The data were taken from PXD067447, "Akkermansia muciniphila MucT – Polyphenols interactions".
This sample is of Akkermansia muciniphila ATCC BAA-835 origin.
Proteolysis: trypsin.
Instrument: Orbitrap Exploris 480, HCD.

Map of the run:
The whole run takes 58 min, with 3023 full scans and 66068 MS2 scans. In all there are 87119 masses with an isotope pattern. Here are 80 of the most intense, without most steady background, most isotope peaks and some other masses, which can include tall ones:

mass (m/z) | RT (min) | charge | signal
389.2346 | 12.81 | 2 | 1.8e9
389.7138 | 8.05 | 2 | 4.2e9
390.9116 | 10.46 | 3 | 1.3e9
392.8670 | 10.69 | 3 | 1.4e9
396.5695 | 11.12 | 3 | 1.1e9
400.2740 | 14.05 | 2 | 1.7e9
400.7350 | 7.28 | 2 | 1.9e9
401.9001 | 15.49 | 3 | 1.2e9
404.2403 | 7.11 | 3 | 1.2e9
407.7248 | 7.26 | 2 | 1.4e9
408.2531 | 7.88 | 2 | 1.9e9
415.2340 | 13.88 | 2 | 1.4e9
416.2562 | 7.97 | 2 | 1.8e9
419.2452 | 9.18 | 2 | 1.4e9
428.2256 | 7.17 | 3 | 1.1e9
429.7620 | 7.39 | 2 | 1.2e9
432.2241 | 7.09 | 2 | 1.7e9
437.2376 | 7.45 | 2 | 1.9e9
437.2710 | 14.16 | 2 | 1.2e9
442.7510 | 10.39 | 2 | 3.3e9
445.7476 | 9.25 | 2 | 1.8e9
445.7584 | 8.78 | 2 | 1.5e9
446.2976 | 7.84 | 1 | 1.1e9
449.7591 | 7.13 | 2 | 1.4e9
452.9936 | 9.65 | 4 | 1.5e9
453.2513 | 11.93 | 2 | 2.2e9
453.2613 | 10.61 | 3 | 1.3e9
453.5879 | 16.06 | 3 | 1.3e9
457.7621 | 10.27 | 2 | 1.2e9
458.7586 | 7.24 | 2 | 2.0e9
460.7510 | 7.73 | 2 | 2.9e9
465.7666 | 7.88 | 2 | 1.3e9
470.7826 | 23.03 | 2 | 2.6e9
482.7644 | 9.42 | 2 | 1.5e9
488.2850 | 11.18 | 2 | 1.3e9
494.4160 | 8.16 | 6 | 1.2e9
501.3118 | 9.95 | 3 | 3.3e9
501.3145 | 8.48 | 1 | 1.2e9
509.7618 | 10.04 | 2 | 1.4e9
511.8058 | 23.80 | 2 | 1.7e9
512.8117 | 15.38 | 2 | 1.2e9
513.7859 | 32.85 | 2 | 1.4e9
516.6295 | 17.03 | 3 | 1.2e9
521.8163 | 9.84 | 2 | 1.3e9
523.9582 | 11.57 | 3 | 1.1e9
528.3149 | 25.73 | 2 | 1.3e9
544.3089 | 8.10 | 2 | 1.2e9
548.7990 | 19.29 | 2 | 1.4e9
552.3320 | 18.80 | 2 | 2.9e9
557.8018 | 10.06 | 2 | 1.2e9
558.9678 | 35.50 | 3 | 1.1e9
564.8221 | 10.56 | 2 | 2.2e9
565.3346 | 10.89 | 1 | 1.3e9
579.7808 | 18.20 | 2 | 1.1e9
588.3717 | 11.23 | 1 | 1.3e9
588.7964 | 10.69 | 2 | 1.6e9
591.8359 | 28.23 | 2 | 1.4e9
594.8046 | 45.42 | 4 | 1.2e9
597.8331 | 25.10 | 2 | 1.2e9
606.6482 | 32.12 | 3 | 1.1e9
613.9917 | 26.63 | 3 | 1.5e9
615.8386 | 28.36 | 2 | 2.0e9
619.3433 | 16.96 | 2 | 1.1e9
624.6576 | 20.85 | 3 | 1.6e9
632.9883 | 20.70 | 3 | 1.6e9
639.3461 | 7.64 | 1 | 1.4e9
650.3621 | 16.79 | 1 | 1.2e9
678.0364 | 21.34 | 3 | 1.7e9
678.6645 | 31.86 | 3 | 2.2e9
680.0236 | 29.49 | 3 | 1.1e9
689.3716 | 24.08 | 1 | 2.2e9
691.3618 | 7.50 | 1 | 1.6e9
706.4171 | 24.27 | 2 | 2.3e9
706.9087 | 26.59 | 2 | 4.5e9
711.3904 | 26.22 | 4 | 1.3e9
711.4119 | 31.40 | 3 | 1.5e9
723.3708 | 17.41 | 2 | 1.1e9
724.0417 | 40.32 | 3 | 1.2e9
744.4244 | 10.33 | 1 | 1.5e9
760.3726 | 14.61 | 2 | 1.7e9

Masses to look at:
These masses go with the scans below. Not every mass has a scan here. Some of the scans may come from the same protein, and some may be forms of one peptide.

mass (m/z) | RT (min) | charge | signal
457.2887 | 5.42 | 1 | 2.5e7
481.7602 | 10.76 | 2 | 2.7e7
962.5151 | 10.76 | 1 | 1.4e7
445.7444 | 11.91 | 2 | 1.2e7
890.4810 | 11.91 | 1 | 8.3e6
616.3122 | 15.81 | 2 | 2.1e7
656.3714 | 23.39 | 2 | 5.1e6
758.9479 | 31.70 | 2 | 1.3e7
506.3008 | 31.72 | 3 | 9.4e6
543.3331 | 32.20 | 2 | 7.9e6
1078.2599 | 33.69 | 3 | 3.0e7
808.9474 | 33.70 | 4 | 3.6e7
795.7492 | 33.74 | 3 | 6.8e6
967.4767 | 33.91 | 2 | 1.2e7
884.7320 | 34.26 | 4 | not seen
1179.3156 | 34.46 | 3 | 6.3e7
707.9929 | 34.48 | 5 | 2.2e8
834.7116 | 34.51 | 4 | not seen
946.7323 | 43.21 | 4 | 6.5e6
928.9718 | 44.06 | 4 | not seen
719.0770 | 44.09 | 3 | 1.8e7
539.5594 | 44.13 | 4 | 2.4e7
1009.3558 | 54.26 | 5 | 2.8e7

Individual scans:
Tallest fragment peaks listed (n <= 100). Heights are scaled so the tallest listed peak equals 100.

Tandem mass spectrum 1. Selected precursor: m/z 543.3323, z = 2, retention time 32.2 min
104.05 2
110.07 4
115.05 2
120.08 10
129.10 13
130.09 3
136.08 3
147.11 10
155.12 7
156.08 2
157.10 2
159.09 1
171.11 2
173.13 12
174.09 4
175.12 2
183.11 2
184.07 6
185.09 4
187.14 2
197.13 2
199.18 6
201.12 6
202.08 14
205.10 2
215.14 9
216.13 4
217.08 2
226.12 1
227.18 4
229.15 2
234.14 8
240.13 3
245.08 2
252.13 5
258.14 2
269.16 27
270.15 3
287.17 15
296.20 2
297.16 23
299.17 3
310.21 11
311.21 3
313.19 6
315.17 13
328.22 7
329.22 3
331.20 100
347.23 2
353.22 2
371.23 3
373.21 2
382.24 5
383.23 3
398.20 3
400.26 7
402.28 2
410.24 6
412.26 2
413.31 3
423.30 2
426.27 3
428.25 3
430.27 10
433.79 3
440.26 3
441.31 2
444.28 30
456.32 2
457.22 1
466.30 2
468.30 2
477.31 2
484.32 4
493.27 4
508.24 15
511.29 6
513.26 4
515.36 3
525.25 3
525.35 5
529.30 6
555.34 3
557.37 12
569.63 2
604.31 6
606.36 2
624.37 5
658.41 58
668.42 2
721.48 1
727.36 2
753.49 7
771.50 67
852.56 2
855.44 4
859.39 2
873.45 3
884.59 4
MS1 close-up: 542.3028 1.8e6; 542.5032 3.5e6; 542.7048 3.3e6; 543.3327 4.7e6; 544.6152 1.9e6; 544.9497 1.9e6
Explained peaks: 147.11 y1 +K | 234.14 y2 +S | 331.20 y3 +P | 444.28 y4 +L | 557.37 y5 +I | 658.41 y6 +T | 771.50 y7 +L | 884.59 y8 +I | 115.05 b2 +GG | 202.08 b3 +S | 315.17 b4 +I | 428.25 b5 +L | 529.30 b6 +T | 129.10 y1-H2O | 130.09 y1-NH3 | 216.13 y2-H2O | 313.19 y3-H2O | 426.27 y4-H2O | 753.49 y7-H2O | 433.79 y8-H2O++ | 477.31 y9-H2O++ | 184.07 b3-H2O | 297.16 b4-H2O | 410.24 b5-H2O | 511.29 b6-H2O | 624.37 b7-H2O | 174.09 a3 | 287.17 a4 | 400.26 a5 | 157.10 PS-CO internal | 173.13 SI-CO internal | 183.11 SI-H2O internal | 185.09 PS internal | 187.14 LT-CO internal | 197.13 LT-H2O internal | 199.18 IL-CO internal | 201.12 SI internal | 215.14 LT internal | 227.18 IL internal | 240.13 GSI-H2O internal | 258.14 GSI internal | 310.21 ILT-H2O internal | 328.22 ILT internal
Best hit: GGSILTILPSK
Confidence in the match: 99%

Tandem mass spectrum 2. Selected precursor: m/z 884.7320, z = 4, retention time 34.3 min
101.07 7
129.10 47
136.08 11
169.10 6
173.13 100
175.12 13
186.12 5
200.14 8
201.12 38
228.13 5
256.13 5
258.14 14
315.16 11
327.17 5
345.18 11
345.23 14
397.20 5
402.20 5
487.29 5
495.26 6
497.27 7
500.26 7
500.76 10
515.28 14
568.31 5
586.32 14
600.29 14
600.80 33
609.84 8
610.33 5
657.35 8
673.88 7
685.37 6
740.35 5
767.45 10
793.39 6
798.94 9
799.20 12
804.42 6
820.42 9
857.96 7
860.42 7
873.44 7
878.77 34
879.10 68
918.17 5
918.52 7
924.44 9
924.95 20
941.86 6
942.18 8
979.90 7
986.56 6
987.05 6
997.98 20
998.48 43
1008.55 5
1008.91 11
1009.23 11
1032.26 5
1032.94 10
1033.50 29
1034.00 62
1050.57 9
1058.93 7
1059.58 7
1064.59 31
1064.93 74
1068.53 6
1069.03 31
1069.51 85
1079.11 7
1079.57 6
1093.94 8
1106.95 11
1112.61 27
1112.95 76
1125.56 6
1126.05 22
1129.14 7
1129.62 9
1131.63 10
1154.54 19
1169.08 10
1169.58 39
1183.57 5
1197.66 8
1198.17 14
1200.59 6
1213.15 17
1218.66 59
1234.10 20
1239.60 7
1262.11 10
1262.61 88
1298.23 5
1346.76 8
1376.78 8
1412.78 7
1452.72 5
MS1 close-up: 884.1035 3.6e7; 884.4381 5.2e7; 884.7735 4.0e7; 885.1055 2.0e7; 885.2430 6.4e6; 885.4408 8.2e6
Explained peaks: 175.12 y1 +R | 767.45 y6 | 1050.57 y9 +PAD | 1218.66 y11 +PA | 609.84 y11++ | 1346.76 y12 +K | 673.88 y12++ | 487.29 y13+++ +L | 1129.14 y21++ | 1197.66 y22++ +H | 1376.78 y26++ | 918.17 y26+++ | 941.86 y27+++ +A | 1008.55 y29+++ +SL | 1032.26 y30+++ +A | 1064.59 y31+++ +P | 1112.61 y33+++ +GS | 201.12 b2 +TV | 258.14 b3 +G | 345.18 b4 +S | 600.29 b7 +PAS | 327.17 b4-H2O | 495.26 b6-H2O | 173.13 a2 | 256.13 SPA internal | 497.27 PASLAG internal | 101.07 immonium Q | 1064.93 y31+++ isotope | 1112.95 y33+++ isotope | 1198.17 y22++ isotope
Best hit: TVGSPASLAGTSLHTGQPVTLTLKPAPADFGIKFR
Confidence in the match: 90%
Apparently also in the isolation window: KGESLAAFQQIYDAEYGYRDVAR/3 at m/z 884.10, with 186.12 b2 | 315.16 b3 | 345.23 y3 | 402.20 b4 | 515.28 b5 | 586.32 b6 | 657.35 b7 | 804.42 b8

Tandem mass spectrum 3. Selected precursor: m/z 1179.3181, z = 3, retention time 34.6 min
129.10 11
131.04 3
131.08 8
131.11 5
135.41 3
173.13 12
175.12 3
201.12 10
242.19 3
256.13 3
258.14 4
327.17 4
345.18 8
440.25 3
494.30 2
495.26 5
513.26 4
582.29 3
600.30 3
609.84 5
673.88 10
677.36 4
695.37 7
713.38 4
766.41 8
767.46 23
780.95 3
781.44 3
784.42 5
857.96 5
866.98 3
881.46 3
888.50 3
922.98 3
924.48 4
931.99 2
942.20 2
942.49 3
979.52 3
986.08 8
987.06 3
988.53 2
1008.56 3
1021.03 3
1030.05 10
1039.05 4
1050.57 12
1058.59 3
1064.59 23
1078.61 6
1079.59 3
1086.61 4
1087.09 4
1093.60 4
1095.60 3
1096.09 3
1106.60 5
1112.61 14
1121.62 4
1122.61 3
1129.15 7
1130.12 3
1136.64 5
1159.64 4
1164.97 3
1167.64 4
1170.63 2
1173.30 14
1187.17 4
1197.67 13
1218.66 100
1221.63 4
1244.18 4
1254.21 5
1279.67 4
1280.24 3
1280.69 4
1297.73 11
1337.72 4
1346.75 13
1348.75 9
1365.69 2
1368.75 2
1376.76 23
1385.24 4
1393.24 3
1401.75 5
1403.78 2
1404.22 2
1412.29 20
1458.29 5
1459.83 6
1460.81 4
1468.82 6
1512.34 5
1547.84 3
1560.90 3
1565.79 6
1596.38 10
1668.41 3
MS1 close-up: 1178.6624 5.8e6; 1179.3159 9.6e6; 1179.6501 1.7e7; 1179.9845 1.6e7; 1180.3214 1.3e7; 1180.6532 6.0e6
Same neutral mass as scan 2, at another charge and at about the same time. Recurring here: that scan's y11, y11++, y12, y12++, y21++, y22++, y26++ and y33+++.
Explained peaks: 175.12 y1 +R | 767.46 y6 | 1050.57 y9 +PAD | 1121.62 y10 +A | 1218.66 y11 +P | 609.84 y11++ | 1346.75 y12 +K | 673.88 y12++ | 1560.90 y14 +TL | 780.95 y14++ | 986.08 y18++ | 1078.61 y20++ +GQ | 1129.15 y21++ +T | 1197.67 y22++ +H | 1254.21 y23++ +L | 1297.73 y24++ +S | 1376.76 y26++ +GT | 1412.29 y27++ +A | 1468.82 y28++ +L | 1512.34 y29++ +S | 1547.84 y30++ +A | 1596.38 y31++ +P | 1093.60 y32+++ +S | 1668.41 y33++ +G | 1112.61 y33+++ | 201.12 b2 +TV | 258.14 b3 +G | 345.18 b4 +S | 513.26 b6 +PA | 600.30 b7 +S | 713.38 b8 +L | 784.42 b9 +A | 942.49 b11 +GT | 1279.67 b14 +SLH | 1565.79 b17 +TGQ | 881.46 b19++ +PV | 931.99 b20++ +T | 988.53 b21++ +L | 1039.05 b22++ +T | 1095.60 b23++ +L | 1159.64 b24++ +K | 1385.24 b29++ | 1403.78 y27-NH3++ | 327.17 b4-H2O | 495.26 b6-H2O | 582.29 b7-H2O | 695.37 b8-H2O | 766.41 b9-H2O | 924.48 b11-H2O | 922.98 b20-H2O++ | 979.52 b21-H2O++ | 1030.05 b22-H2O++ | 1087.09 b23-NH3++ | 173.13 a2 | 1173.30 precursor-H2O+++ | 242.19 LK internal | 256.13 SPA internal | 440.25 PASLA internal | 1280.69 b14 isotope
Best hit: TVGSPASLAGTSLHTGQPVTLTLKPAPADFGIKFR
Confidence in the match: 99%

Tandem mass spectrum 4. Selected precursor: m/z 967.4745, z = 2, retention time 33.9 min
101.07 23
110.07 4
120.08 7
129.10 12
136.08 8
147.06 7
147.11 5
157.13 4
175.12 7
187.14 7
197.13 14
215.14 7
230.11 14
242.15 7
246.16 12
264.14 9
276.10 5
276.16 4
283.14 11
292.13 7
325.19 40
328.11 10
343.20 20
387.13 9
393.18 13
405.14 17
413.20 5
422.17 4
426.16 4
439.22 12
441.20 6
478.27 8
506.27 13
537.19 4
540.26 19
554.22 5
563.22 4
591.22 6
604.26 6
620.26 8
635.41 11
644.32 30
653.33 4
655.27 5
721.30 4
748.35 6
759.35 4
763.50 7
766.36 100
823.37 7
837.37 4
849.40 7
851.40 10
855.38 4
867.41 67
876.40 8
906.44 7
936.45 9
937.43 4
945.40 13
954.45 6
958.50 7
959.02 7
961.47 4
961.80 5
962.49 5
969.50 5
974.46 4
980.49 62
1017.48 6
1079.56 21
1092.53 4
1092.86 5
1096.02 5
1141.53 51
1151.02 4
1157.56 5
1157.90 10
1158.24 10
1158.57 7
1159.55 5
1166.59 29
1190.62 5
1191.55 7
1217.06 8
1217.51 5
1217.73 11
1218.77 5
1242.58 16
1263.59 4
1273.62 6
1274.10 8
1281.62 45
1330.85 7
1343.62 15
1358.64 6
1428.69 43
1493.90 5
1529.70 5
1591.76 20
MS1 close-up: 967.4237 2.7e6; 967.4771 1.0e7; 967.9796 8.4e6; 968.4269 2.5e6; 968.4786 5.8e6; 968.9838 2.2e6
Explained peaks: 147.11 y1 +K | 276.16 y2 +E | 439.22 y3 +Y | 540.26 y4 +T | 766.36 y6 +PE | 867.41 y7 +T | 980.49 y8 +I | 1079.56 y9 +V | 1166.59 y10 +S | 1281.62 y11 +D | 1428.69 y12 +F | 1591.76 y13 +Y | 215.14 b2 +IT | 343.20 b3 +Q | 506.27 b4 +Y | 653.33 b5 +F | 954.45 b8 +DSV | 129.10 y1-H2O | 748.35 y6-H2O | 849.40 y7-H2O | 962.49 y8-H2O | 851.40 y14-H2O++ | 197.13 b2-H2O | 325.19 b3-H2O | 936.45 b8-H2O | 937.43 b8-NH3 | 187.14 a2 | 478.27 a4 | 230.11 TQ internal | 264.14 QY-CO internal | 292.13 QY internal | 393.18 TQY internal | 554.22 QYFD internal | 620.26 PETYE internal | 101.07 immonium Q | 120.08 immonium F | 136.08 immonium Y
Best hit: ITQYFDSVITPETYEK
Confidence in the match: 99%

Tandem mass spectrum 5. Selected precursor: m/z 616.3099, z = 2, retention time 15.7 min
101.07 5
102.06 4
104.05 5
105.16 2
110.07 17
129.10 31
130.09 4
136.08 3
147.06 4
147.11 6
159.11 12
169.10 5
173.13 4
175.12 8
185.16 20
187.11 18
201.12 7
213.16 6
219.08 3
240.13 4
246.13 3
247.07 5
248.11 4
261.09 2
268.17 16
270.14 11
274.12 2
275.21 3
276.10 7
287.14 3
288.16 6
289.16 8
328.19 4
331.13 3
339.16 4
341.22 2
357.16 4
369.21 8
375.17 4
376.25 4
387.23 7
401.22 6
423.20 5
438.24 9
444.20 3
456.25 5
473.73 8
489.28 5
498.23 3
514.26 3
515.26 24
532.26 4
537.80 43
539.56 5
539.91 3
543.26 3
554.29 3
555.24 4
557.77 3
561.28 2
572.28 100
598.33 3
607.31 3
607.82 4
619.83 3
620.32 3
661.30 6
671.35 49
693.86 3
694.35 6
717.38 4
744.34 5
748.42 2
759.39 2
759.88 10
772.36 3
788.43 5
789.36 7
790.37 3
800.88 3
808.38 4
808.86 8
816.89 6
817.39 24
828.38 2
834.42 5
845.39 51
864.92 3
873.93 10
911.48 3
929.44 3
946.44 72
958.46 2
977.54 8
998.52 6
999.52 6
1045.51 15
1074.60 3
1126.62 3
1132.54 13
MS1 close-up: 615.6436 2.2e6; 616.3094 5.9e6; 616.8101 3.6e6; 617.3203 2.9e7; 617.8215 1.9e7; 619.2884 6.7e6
Explained peaks: 175.12 y1 +R | 289.16 y2 +N | 515.26 y4 +PE | 572.28 y5 +G | 671.35 y6 +V | 845.39 y7 +C[+71.0371] | 423.20 y7++ | 946.44 y8 +T | 1045.51 y9 +V | 1132.54 y10 +S | 187.11 b2 +VS | 387.23 b4 +VT | 561.28 b5 +C[+71.0371] | 498.23 y4-NH3 | 514.26 y9-H2O++ | 557.77 y10-H2O++ | 169.10 b2-H2O | 268.17 b3-H2O | 369.21 b4-H2O | 543.26 b5-H2O | 159.11 a2 | 607.31 precursor-H2O++ | 173.13 VT-CO internal | 201.12 VT internal | 246.13 C[+71.0371]V-CO internal | 248.11 TC[+71.0371]-CO internal | 270.14 SVT-H2O internal | 274.12 C[+71.0371]V internal | 276.10 TC[+71.0371] internal | 288.16 SVT internal | 357.16 VTC[+71.0371]-H2O internal | 375.17 VTC[+71.0371] internal | 102.06 immonium E
Best hit: VSVTC[+71.0371]VGPENR
Confidence in the match: 90%

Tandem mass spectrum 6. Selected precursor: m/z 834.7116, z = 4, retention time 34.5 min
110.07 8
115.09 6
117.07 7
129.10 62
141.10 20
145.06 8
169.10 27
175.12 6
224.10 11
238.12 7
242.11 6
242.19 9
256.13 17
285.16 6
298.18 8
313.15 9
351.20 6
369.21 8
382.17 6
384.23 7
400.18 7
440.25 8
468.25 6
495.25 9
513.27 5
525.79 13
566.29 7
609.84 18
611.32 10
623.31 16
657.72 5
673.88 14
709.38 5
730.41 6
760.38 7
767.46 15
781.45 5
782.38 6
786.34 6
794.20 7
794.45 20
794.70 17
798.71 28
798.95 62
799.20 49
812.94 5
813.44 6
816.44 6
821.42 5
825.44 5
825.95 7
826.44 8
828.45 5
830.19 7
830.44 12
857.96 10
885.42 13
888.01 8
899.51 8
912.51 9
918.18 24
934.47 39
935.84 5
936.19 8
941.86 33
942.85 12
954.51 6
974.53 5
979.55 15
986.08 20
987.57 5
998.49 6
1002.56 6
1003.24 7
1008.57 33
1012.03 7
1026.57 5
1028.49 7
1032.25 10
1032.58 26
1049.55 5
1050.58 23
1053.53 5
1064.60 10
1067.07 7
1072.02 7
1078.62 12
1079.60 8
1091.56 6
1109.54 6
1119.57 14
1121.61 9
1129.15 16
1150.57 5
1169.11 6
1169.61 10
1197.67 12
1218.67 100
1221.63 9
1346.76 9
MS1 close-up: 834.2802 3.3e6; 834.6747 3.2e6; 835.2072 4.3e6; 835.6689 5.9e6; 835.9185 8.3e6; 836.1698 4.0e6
Relative to scan 2, the neutral mass is about 200.08 Da lighter. The peaks in common include scan 2's y12++, y21++, y22++, y26+++, y27+++, y29+++, y30+++ and y31+++.
Explained peaks: 175.12 y1 +R | 767.46 y6 | 384.23 y6++ | 1050.58 y9 +PAD | 525.79 y9++ | 1121.61 y10 +A | 1218.67 y11 +P | 609.84 y11++ | 1346.76 y12 +K | 673.88 y12++ | 730.41 y13++ +L | 888.01 y16++ +TLT | 986.08 y18++ +PV | 657.72 y18+++ | 1078.62 y20++ +GQ | 1129.15 y21++ +T | 1197.67 y22++ +H | 918.18 y26+++ | 941.86 y27+++ +A | 979.55 y28+++ +L | 1008.57 y29+++ +S | 1032.25 y30+++ +A | 1064.60 y31+++ +P | 145.06 b2 +GS | 242.11 b3 +P | 313.15 b4 +A | 400.18 b5 +S | 513.27 b6 +L | 468.25 y8-H2O++ | 224.10 b3-H2O | 382.17 b5-H2O | 495.25 b6-H2O | 566.29 b7-H2O | 623.31 b8-H2O | 117.07 a2 | 285.16 a4 | 830.19 precursor-H2O++++ | 830.44 precursor-NH3++++ | 141.10 PA-CO internal | 169.10 PA internal | 238.12 SPA-H2O internal | 242.19 LK internal | 256.13 SPA internal | 298.18 PVT internal | 369.21 PASL internal | 440.25 PASLA internal | 110.07 immonium H | 1032.58 y30+++ isotope
Best hit: GSPASLAGTSLHTGQPVTLTLKPAPADFGIKFR
Confidence in the match: 99%

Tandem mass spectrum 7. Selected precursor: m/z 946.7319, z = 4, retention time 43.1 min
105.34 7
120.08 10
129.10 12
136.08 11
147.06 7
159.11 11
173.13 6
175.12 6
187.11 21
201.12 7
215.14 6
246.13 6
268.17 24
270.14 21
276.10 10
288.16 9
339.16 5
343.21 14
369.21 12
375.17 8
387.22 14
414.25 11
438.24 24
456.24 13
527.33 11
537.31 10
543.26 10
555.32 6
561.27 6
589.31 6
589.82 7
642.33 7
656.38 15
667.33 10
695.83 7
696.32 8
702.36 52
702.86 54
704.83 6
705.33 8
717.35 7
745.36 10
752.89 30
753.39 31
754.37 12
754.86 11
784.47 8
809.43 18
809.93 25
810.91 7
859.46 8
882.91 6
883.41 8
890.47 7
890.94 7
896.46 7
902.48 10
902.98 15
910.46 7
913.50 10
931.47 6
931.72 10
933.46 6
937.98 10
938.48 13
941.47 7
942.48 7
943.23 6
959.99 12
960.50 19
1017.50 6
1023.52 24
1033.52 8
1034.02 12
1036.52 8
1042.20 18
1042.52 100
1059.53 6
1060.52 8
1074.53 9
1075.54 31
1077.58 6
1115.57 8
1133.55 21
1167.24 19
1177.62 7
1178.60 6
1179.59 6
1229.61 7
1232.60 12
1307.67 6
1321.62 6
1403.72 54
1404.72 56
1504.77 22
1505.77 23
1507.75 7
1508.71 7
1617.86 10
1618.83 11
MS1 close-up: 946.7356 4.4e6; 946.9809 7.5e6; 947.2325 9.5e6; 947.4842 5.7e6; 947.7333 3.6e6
Relative to scan 5, this peptide measures about 2552.29 Da heavier. The peaks in common include scan 5's b2, b4, b5 and y1.
Explained peaks: 175.12 y1 +R | 343.21 y3 +PA | 414.25 y4 +A | 527.33 y5 +L | 656.38 y6 +E | 784.47 y7 +K | 913.50 y8 +E | 1177.62 y10 +TY | 589.31 y10++ | 1403.72 y12 +PE | 702.36 y12++ | 1504.77 y13 +T | 752.89 y13++ | 1617.86 y14 +I | 809.43 y14++ | 902.48 y16++ +SV | 959.99 y17++ +D | 1033.52 y18++ +F | 1229.61 y21++ +TQY | 1042.20 y27+++ | 187.11 b2 +VS | 387.22 b4 +VT | 561.27 b5 +C[+71.0371] | 717.35 b7 +VG | 933.46 b16++ | 268.17 b3-H2O | 369.21 b4-H2O | 543.26 b5-H2O | 642.33 b6-H2O | 159.11 a2 | 942.48 precursor-NH3++++ | 270.14 SVT-H2O internal | 288.16 SVT internal | 375.17 VTC[+71.0371] internal | 120.08 immonium F | 136.08 immonium Y | 702.86 y12++ isotope | 753.39 y13++ isotope | 809.93 y14++ isotope | 902.98 y16++ isotope | 960.50 y17++ isotope | 1034.02 y18++ isotope | 1404.72 y12 isotope | 1505.77 y13 isotope
Best hit: VSVTC[+71.0371]VGPENRITQYFDSVITPETYEKELAPAR
Confidence in the match: 90%

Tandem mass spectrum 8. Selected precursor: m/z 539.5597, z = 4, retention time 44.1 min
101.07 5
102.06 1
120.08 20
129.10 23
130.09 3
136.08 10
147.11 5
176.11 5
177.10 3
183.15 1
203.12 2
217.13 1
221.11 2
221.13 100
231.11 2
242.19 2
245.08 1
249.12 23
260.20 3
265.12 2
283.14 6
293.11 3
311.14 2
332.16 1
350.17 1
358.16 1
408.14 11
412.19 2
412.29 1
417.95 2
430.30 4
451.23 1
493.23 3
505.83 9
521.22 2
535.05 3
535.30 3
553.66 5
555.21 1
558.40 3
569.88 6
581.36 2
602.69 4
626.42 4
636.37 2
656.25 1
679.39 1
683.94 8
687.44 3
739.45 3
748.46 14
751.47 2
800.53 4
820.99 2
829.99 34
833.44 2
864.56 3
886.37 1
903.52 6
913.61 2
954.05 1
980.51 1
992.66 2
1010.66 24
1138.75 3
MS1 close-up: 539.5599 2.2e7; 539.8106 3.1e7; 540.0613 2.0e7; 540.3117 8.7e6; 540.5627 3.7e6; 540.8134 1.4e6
Explained peaks: 147.11 y1 +K | 260.20 y2 +I | 430.30 y4 +GL | 558.40 y5 +K | 687.44 y6 +E | 800.53 y7 +L | 913.61 y8 +L | 1010.66 y9 +P | 505.83 y9++ | 1138.75 y10 +K | 569.88 y10++ | 626.42 y11++ +I | 417.95 y11+++ | 683.94 y12++ +D | 748.46 y13++ +E | 829.99 y14++ +Y | 553.66 y14+++ | 903.52 y15++ +F | 602.69 y15+++ | 954.05 y16++ +T | 636.37 y16+++ | 249.12 b2 +TF | 350.17 b3 +T | 129.10 y1-H2O | 130.09 y1-NH3 | 242.19 y2-H2O | 412.29 y4-H2O | 992.66 y9-H2O | 739.45 y13-H2O++ | 820.99 y14-H2O++ | 231.11 b2-H2O | 332.16 b3-H2O | 886.37 b7-H2O | 221.13 a2 | 535.05 precursor-H2O++++ | 535.30 precursor-NH3++++ | 245.08 ED internal | 265.12 YE-CO internal | 283.14 FY-CO internal | 293.11 YE internal | 311.14 FY internal | 358.16 EDI internal | 408.14 YED internal | 412.19 TFY internal | 521.22 YEDI internal | 555.21 FYED internal | 581.36 PLLEK internal | 102.06 immonium E | 120.08 immonium F | 136.08 immonium Y
Best hit: TFTFYEDIKPLLEKGLIK
Confidence in the match: 99%

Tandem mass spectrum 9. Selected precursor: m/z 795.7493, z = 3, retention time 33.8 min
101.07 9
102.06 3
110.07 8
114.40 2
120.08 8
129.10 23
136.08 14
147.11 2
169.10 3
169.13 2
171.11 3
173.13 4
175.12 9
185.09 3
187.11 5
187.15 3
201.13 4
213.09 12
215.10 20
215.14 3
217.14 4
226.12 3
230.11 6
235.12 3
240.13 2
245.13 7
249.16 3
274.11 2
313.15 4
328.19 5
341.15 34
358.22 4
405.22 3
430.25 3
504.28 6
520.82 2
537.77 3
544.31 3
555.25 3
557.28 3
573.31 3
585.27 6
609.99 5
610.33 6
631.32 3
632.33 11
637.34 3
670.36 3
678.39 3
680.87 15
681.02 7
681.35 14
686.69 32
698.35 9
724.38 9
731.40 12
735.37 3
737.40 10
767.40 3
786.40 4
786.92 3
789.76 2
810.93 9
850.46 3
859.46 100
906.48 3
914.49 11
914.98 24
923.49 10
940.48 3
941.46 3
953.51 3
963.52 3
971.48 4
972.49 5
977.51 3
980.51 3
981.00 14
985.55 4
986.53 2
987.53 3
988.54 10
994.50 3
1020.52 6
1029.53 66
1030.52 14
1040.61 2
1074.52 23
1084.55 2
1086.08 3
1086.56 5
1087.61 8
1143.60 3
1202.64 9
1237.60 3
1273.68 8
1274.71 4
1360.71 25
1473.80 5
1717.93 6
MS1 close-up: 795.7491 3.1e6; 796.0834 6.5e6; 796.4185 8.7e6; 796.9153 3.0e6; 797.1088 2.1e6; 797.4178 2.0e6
Explained peaks: 175.12 y1 +R | 504.28 y4 +TVE | 632.33 y5 +Q | 731.40 y6 +V | 430.25 y7++ +K | 988.54 y8 +E | 1087.61 y9 +V | 544.31 y9++ | 1202.64 y10 +D | 1273.68 y11 +A | 637.34 y11++ | 1360.71 y12 +S | 680.87 y12++ | 1473.80 y13 +I | 737.40 y13++ | 810.93 y14++ +F | 1717.93 y15 +P | 859.46 y15++ | 923.49 y16++ +Q | 981.00 y17++ +D | 1029.53 y18++ +P | 686.69 y18+++ | 1086.08 y19++ +I | 724.38 y19+++ | 1143.60 y20++ +D | 215.10 b2 +VD | 328.19 b3 +I | 850.46 y15-H2O++ | 914.49 y16-H2O++ | 914.98 y16-NH3++ | 972.49 y17-NH3++ | 1020.52 y18-H2O++ | 187.11 a2 | 789.76 precursor-H2O+++ | 173.13 IS-CO internal | 185.09 PD-CO internal | 201.13 IS internal | 213.09 PD internal | 217.14 PF-CO internal | 226.12 QP internal | 230.11 QT internal | 245.13 PF internal | 274.11 SAD internal | 341.15 PDQ internal | 585.27 PDQPF internal | 101.07 immonium Q | 102.06 immonium E | 120.08 immonium F
Best hit: VDIPDQPFISADVEKVQTVER
Confidence in the match: 99%

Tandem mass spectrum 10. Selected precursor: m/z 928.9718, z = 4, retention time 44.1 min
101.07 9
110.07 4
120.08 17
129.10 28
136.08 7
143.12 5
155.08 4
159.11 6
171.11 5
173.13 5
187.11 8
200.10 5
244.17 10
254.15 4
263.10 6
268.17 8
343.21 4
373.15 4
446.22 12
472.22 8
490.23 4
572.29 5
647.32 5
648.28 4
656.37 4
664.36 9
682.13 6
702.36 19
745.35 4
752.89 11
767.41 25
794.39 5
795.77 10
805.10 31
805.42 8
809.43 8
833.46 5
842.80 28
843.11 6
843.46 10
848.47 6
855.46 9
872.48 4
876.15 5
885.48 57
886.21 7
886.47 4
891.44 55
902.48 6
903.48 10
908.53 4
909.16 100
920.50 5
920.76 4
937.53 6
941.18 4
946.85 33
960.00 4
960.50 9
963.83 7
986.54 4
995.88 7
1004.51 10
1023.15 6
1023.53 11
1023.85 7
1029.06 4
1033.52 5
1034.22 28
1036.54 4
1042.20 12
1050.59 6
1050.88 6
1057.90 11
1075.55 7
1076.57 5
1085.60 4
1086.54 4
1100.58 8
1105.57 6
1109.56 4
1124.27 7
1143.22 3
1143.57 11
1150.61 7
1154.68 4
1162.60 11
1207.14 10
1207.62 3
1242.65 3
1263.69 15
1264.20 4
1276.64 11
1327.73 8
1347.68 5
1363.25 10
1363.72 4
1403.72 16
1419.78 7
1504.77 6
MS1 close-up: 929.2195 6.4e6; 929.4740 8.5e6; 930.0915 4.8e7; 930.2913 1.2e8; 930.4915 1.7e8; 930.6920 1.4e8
Compared with scan 7, this peptide measures about 71.04 Da lighter. Shared peaks include that scan's y12++, y13, y13++, y14++, y16++, y17++, y18++ and y27+++. Shifted by that mass: that scan's b5 to 490.23.
Explained peaks: 343.21 y3 +PAR | 656.37 y6 +ELA | 1076.57 y9 +YEK | 1403.72 y12 +PET | 702.36 y12++ | 1504.77 y13 +T | 752.89 y13++ | 809.43 y14++ +I | 902.48 y16++ +SV | 960.00 y17++ +D | 1033.52 y18++ +F | 1042.20 y27+++ | 1109.56 y29+++ +CV | 1143.22 y30+++ +T | 187.11 b2 +VS | 490.23 b5 +VTC | 268.17 b3-H2O | 472.22 b5-H2O | 159.11 a2 | 101.07 immonium Q | 120.08 immonium F | 136.08 immonium Y | 960.50 y17++ isotope
Best hit: VSVTCVGPENRITQYFDSVITPETYEKELAPAR
Confidence in the match: 90%

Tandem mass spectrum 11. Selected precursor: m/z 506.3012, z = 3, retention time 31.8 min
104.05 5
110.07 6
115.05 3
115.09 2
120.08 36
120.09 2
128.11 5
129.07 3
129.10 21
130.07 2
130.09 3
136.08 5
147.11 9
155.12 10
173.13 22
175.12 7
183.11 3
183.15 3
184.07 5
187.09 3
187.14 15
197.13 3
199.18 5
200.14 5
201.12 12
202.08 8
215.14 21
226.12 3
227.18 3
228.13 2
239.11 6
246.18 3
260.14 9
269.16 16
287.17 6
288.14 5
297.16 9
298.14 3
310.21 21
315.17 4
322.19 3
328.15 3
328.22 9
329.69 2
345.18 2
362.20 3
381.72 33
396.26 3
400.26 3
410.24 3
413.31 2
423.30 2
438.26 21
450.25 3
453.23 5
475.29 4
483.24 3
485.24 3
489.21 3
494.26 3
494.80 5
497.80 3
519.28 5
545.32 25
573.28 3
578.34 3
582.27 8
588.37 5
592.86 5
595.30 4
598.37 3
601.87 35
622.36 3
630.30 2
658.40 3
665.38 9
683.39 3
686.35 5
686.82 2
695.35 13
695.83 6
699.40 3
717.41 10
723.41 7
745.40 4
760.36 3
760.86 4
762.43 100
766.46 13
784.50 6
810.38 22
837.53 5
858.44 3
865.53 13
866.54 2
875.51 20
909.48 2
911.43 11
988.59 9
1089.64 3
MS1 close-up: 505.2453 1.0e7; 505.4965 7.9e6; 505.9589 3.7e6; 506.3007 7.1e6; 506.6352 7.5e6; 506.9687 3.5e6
Compared with scan 1, the neutral mass is about 431.23 Da heavier. Recurring here: that scan's b2, b3 and b4. Shifted by that mass: that scan's y1 to 578.34 (y4 here), y2 to 665.38 (y5 here), y3 to 762.43 (y6 here), y4 to 875.51 (y7 here), y5 to 988.59 (y8 here).
Explained peaks: 175.12 y1 +R | 322.19 y2 +F | 450.25 y3 +Q | 578.34 y4 +K | 665.38 y5 +S | 762.43 y6 +P | 381.72 y6++ | 875.51 y7 +L | 438.26 y7++ | 988.59 y8 +I | 494.80 y8++ | 1089.64 y9 +T | 545.32 y9++ | 601.87 y10++ +L | 658.40 y11++ +I | 115.05 b2 +GG | 202.08 b3 +S | 315.17 b4 +I | 745.40 y6-NH3 | 592.86 y10-H2O++ | 184.07 b3-H2O | 297.16 b4-H2O | 410.24 b5-H2O | 287.17 a4 | 173.13 SI-CO internal | 183.11 SI-H2O internal | 187.14 LT-CO internal | 197.13 LT-H2O internal | 199.18 IL-CO internal | 201.12 SI internal | 215.14 LT internal | 227.18 IL internal | 310.21 ILT-H2O internal | 328.22 ILT internal | 120.08 immonium F
Best hit: GGSILTILPSKQFR
Confidence in the match: 99%
Apparently also in the isolation window: MNKAQLIELIQSK/3 at m/z 505.96, with 147.11 y1 | 362.20 y3 | 475.29 y4 | 573.28 b5 | 588.37 y5 | 717.41 y6

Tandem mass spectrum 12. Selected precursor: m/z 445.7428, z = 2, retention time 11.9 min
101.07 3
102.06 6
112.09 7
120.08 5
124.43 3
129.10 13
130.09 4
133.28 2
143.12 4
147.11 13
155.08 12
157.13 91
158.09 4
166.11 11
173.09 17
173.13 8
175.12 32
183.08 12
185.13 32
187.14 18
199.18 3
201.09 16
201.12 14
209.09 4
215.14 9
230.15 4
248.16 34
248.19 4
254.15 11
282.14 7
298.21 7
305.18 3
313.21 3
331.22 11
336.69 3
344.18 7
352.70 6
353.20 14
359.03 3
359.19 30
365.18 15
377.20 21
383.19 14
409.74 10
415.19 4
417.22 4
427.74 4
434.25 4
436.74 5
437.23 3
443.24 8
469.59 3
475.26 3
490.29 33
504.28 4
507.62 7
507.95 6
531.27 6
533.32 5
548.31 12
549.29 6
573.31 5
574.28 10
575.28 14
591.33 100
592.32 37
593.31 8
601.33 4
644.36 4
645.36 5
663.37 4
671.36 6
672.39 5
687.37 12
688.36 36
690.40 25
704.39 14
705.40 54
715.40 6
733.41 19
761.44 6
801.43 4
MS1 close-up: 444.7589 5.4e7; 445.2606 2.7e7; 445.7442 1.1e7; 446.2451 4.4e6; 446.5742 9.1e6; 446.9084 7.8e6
Explained peaks: 147.11 y1 +K | 248.16 y2 +T | 377.20 y3 +E | 490.29 y4 +I | 591.33 y5 +T | 690.40 y6 +V | 761.44 y7 +A | 201.09 b2 +EA | 129.10 y1-H2O | 130.09 y1-NH3 | 230.15 y2-H2O | 359.19 y3-H2O | 672.39 y6-H2O | 336.69 y6-H2O++ | 183.08 b2-H2O | 282.14 b3-H2O | 383.19 b4-H2O | 102.06 a1 | 173.09 a2 | 436.74 precursor-H2O++ | 437.23 precursor-NH3++ | 344.18 TIE internal
Best hit: EAVTIETK
Confidence in the match: 90%

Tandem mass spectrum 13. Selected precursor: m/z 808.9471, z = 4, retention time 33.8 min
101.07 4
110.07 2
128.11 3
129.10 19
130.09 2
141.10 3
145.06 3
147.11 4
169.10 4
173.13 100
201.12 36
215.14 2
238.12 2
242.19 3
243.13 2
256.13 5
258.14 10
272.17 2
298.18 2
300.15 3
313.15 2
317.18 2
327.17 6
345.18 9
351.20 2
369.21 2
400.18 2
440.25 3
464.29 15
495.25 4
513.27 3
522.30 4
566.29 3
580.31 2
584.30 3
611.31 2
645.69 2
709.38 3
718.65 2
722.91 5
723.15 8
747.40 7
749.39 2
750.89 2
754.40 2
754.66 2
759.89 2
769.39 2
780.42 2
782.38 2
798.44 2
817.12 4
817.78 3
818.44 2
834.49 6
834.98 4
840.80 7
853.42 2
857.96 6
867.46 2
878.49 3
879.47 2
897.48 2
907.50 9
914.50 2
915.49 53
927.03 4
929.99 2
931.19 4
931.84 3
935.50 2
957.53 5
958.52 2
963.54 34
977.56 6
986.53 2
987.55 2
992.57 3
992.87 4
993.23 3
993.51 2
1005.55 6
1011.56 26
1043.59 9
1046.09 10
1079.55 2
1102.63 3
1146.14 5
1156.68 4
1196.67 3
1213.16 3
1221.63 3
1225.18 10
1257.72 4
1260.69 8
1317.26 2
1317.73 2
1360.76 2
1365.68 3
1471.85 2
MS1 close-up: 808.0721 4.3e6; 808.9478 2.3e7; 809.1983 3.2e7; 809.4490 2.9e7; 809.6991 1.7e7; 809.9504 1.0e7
Relative to scan 2, the neutral mass is about 303.14 Da lighter. Recurring here: that scan's b2, b3 and b4. Moved by the same mass, divided by the ion's charge: that scan's y12++ to 522.30 (y10++ here), y21++ to 977.56 (y19++ here), y22++ to 1046.09 (y20++ here), y26+++ to 817.12 (y24+++ here), y27+++ to 840.80 (y25+++ here).
Explained peaks: 147.11 y1 +K | 464.29 y4 +FGI | 747.40 y7 +PAD | 818.44 y8 +A | 915.49 y9 +P | 1043.59 y10 +K | 522.30 y10++ | 1156.68 y11 +L | 1257.72 y12 +T | 1471.85 y14 +TL | 834.49 y16++ +PV | 927.03 y18++ +GQ | 977.56 y19++ +T | 1046.09 y20++ +H | 1102.63 y21++ +L | 1146.14 y22++ +S | 1196.67 y23++ +T | 1225.18 y24++ +G | 817.12 y24+++ | 1260.69 y25++ +A | 840.80 y25+++ | 878.49 y26+++ +L | 1360.76 y27++ +S | 907.50 y27+++ | 931.19 y28+++ +A | 963.54 y29+++ +P | 1011.56 y31+++ +GS | 201.12 b2 +TV | 258.14 b3 +G | 345.18 b4 +S | 513.27 b6 +PA | 129.10 y1-H2O | 130.09 y1-NH3 | 242.19 y2-H2O | 897.48 y9-H2O | 327.17 b4-H2O | 495.25 b6-H2O | 173.13 a2 | 317.18 a4 | 141.10 PA-CO internal | 145.06 GS internal | 169.10 PA internal | 215.14 TL internal | 238.12 SPA-H2O internal | 256.13 SPA internal | 298.18 PVT internal | 313.15 GSPA internal | 369.21 PASL internal | 440.25 PASLA internal | 101.07 immonium Q | 110.07 immonium H
Best hit: TVGSPASLAGTSLHTGQPVTLTLKPAPADFGIK
Confidence in the match: 99%

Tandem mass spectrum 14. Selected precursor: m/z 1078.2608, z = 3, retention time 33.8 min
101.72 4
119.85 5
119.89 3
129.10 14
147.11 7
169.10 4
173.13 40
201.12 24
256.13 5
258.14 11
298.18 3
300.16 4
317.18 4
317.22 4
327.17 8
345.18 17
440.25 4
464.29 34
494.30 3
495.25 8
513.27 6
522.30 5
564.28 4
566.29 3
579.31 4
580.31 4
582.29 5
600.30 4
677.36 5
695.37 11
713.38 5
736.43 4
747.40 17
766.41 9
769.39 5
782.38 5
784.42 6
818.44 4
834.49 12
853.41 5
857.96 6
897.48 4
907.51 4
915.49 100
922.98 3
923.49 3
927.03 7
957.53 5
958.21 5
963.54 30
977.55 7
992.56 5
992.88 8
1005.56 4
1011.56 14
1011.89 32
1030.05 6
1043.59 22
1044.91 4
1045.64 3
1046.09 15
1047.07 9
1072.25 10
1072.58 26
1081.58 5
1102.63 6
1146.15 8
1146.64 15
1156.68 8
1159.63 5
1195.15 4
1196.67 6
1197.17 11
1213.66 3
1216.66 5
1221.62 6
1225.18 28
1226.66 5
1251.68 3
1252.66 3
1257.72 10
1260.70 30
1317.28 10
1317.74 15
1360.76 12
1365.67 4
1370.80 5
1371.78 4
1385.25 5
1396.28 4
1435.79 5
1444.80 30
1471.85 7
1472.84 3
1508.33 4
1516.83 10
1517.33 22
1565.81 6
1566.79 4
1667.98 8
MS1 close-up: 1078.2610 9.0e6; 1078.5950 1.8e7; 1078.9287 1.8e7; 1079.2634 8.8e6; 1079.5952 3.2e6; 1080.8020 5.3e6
The same neutral mass as scan 13, in a different charge state and at about the same time. Shared peaks include that scan's y20++, y21++, y22++, y23++, y24++, y25++, y27++ and y31+++.
Explained peaks: 147.11 y1 +K | 317.22 y3 +GI | 464.29 y4 +F | 579.31 y5 +D | 747.40 y7 +PA | 818.44 y8 +A | 915.49 y9 +P | 1043.59 y10 +K | 522.30 y10++ | 1156.68 y11 +L | 1257.72 y12 +T | 1370.80 y13 +L | 1471.85 y14 +T | 736.43 y14++ | 1667.98 y16 +PV | 834.49 y16++ | 927.03 y18++ +GQ | 977.55 y19++ +T | 1046.09 y20++ +H | 1102.63 y21++ +L | 1146.15 y22++ +S | 1196.67 y23++ +T | 1225.18 y24++ +G | 1260.70 y25++ +A | 1360.76 y27++ +SL | 1396.28 y28++ +A | 1444.80 y29++ +P | 1516.83 y31++ +GS | 1011.56 y31+++ | 201.12 b2 +TV | 258.14 b3 +G | 345.18 b4 +S | 513.27 b6 +PA | 600.30 b7 +S | 713.38 b8 +L | 784.42 b9 +A | 1565.81 b17 | 1159.63 b24++ | 1385.25 b29++ | 129.10 y1-H2O | 897.48 y9-H2O | 1216.66 y24-NH3++ | 1251.68 y25-H2O++ | 1435.79 y29-H2O++ | 1508.33 y31-NH3++ | 327.17 b4-H2O | 495.25 b6-H2O | 582.29 b7-H2O | 695.37 b8-H2O | 766.41 b9-H2O | 922.98 b20-H2O++ | 1030.05 b22-H2O++ | 173.13 a2 | 1072.25 precursor-H2O+++ | 1072.58 precursor-NH3+++ | 169.10 PA internal | 256.13 SPA internal | 298.18 PVT internal | 440.25 PASLA internal | 1011.89 y31+++ isotope | 1197.17 y23++ isotope | 1517.33 y31++ isotope
Best hit: TVGSPASLAGTSLHTGQPVTLTLKPAPADFGIK
Confidence in the match: 99%

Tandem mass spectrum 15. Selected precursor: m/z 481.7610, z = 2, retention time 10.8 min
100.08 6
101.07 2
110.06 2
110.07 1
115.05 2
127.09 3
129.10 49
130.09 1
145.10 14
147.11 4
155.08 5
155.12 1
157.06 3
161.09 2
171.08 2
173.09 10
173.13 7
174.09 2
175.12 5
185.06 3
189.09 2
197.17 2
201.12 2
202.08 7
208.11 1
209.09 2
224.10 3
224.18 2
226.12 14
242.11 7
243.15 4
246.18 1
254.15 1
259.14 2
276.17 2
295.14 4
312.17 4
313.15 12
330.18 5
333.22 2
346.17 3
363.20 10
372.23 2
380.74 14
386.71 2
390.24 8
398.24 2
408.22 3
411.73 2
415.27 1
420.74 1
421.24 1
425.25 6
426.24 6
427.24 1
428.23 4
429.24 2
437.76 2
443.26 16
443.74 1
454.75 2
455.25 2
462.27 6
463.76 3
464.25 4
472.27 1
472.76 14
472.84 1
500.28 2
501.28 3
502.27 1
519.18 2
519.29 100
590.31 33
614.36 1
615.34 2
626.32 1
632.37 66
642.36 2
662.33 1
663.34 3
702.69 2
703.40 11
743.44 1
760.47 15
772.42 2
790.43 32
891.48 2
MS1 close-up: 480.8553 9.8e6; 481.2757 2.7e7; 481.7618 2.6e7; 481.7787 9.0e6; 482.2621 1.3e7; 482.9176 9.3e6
Explained peaks: 147.11 y1 +K | 246.18 y2 +V | 333.22 y3 +S | 390.24 y4 +G | 519.29 y5 +E | 590.31 y6 +A | 703.40 y7 +L | 790.43 y8 +S | 891.48 y9 +T | 173.09 b2 +AT | 129.10 y1-H2O | 130.09 y1-NH3 | 372.23 y4-H2O | 772.42 y8-H2O | 386.71 y8-H2O++ | 155.08 b2-H2O | 242.11 b3-H2O | 426.24 b5-H2O | 145.10 a2 | 472.76 precursor-H2O++ | 161.09 TS-CO internal | 171.08 TS-H2O internal | 173.13 SL-CO internal | 189.09 TS internal | 201.12 SL internal
Best hit: ATSLAEGSVK
Confidence in the match: 99%

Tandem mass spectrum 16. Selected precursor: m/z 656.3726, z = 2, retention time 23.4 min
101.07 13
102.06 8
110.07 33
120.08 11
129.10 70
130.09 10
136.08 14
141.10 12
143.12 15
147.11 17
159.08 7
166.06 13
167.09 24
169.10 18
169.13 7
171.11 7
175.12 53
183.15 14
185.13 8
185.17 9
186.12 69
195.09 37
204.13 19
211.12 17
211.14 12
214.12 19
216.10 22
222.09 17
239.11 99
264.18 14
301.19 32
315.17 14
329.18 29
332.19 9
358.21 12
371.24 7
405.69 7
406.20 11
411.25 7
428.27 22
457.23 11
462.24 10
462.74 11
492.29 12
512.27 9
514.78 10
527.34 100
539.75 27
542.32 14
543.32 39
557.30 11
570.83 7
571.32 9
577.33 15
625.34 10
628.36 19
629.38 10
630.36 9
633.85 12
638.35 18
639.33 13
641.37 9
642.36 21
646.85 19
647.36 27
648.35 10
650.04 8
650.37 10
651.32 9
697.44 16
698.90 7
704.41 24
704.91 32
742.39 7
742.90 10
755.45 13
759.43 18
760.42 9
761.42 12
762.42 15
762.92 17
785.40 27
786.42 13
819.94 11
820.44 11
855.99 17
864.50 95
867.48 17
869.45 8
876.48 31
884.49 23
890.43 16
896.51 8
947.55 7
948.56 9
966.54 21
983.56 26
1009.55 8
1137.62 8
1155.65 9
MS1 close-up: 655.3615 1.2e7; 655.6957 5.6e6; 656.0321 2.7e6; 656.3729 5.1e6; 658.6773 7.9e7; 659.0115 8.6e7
Explained peaks: 175.12 y1 +R | 428.27 y3 +PR | 527.34 y4 +V | 642.36 y5 +D | 755.45 y6 +L | 884.49 y7 +E | 983.56 y8 +V | 492.29 y8++ | 577.33 y10++ +GI | 159.08 b2 +SA | 216.10 b3 +G | 329.18 b4 +I | 557.30 b6 +VE | 785.40 b8 +LD | 1137.62 b11 +VPR | 411.25 y3-NH3 | 625.34 y5-NH3 | 867.48 y7-NH3 | 966.54 y8-NH3 | 301.19 a4 | 647.36 precursor-H2O++ | 457.23 VELD internal | 102.06 immonium E
Best hit: SAGIVELDVPRR
Confidence in the match: 99%

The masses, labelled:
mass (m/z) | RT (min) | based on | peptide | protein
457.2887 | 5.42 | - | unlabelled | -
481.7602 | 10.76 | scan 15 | ATSLAEGSVK | lpxC
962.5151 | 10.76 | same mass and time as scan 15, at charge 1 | ATSLAEGSVK | lpxC
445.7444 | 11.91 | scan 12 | EAVTIETK | lpxC
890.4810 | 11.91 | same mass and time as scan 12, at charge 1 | EAVTIETK | lpxC
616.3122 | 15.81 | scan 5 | VSVTC[+71.0371]VGPENR | lpxC
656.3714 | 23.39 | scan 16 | SAGIVELDVPRR | lpxC
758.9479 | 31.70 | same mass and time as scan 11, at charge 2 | GGSILTILPSKQFR | lpxC
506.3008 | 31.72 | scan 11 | GGSILTILPSKQFR | lpxC
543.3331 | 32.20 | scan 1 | GGSILTILPSK | lpxC
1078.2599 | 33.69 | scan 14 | TVGSPASLAGTSLHTGQPVTLTLKPAPADFGIK | lpxC
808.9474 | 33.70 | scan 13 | TVGSPASLAGTSLHTGQPVTLTLKPAPADFGIK | lpxC
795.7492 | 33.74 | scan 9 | VDIPDQPFISADVEKVQTVER | lpxC
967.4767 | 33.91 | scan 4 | ITQYFDSVITPETYEK | lpxC
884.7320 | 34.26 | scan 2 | TVGSPASLAGTSLHTGQPVTLTLKPAPADFGIKFR | lpxC
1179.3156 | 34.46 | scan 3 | TVGSPASLAGTSLHTGQPVTLTLKPAPADFGIKFR | lpxC
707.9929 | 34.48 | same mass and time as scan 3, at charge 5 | TVGSPASLAGTSLHTGQPVTLTLKPAPADFGIKFR | lpxC
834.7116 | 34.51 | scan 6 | GSPASLAGTSLHTGQPVTLTLKPAPADFGIKFR | lpxC
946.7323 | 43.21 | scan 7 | VSVTC[+71.0371]VGPENRITQYFDSVITPETYEKELAPAR | lpxC
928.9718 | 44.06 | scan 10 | VSVTCVGPENRITQYFDSVITPETYEKELAPAR | lpxC
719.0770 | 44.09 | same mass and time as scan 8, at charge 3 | TFTFYEDIKPLLEKGLIK | lpxC
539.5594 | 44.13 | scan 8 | TFTFYEDIKPLLEKGLIK | lpxC
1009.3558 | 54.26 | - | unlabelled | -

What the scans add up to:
- Scans 1, 2, 3, 4, 5, 6, 7, 8, 9, 10, 11, 12, 13, 14, 15 and 16: 13 peptides of Multifunctional fusion protein (lpxC, B2UNL5). These scans cover residues 8-42, 44-74, 118-129 and 135-207 of its 438 residues.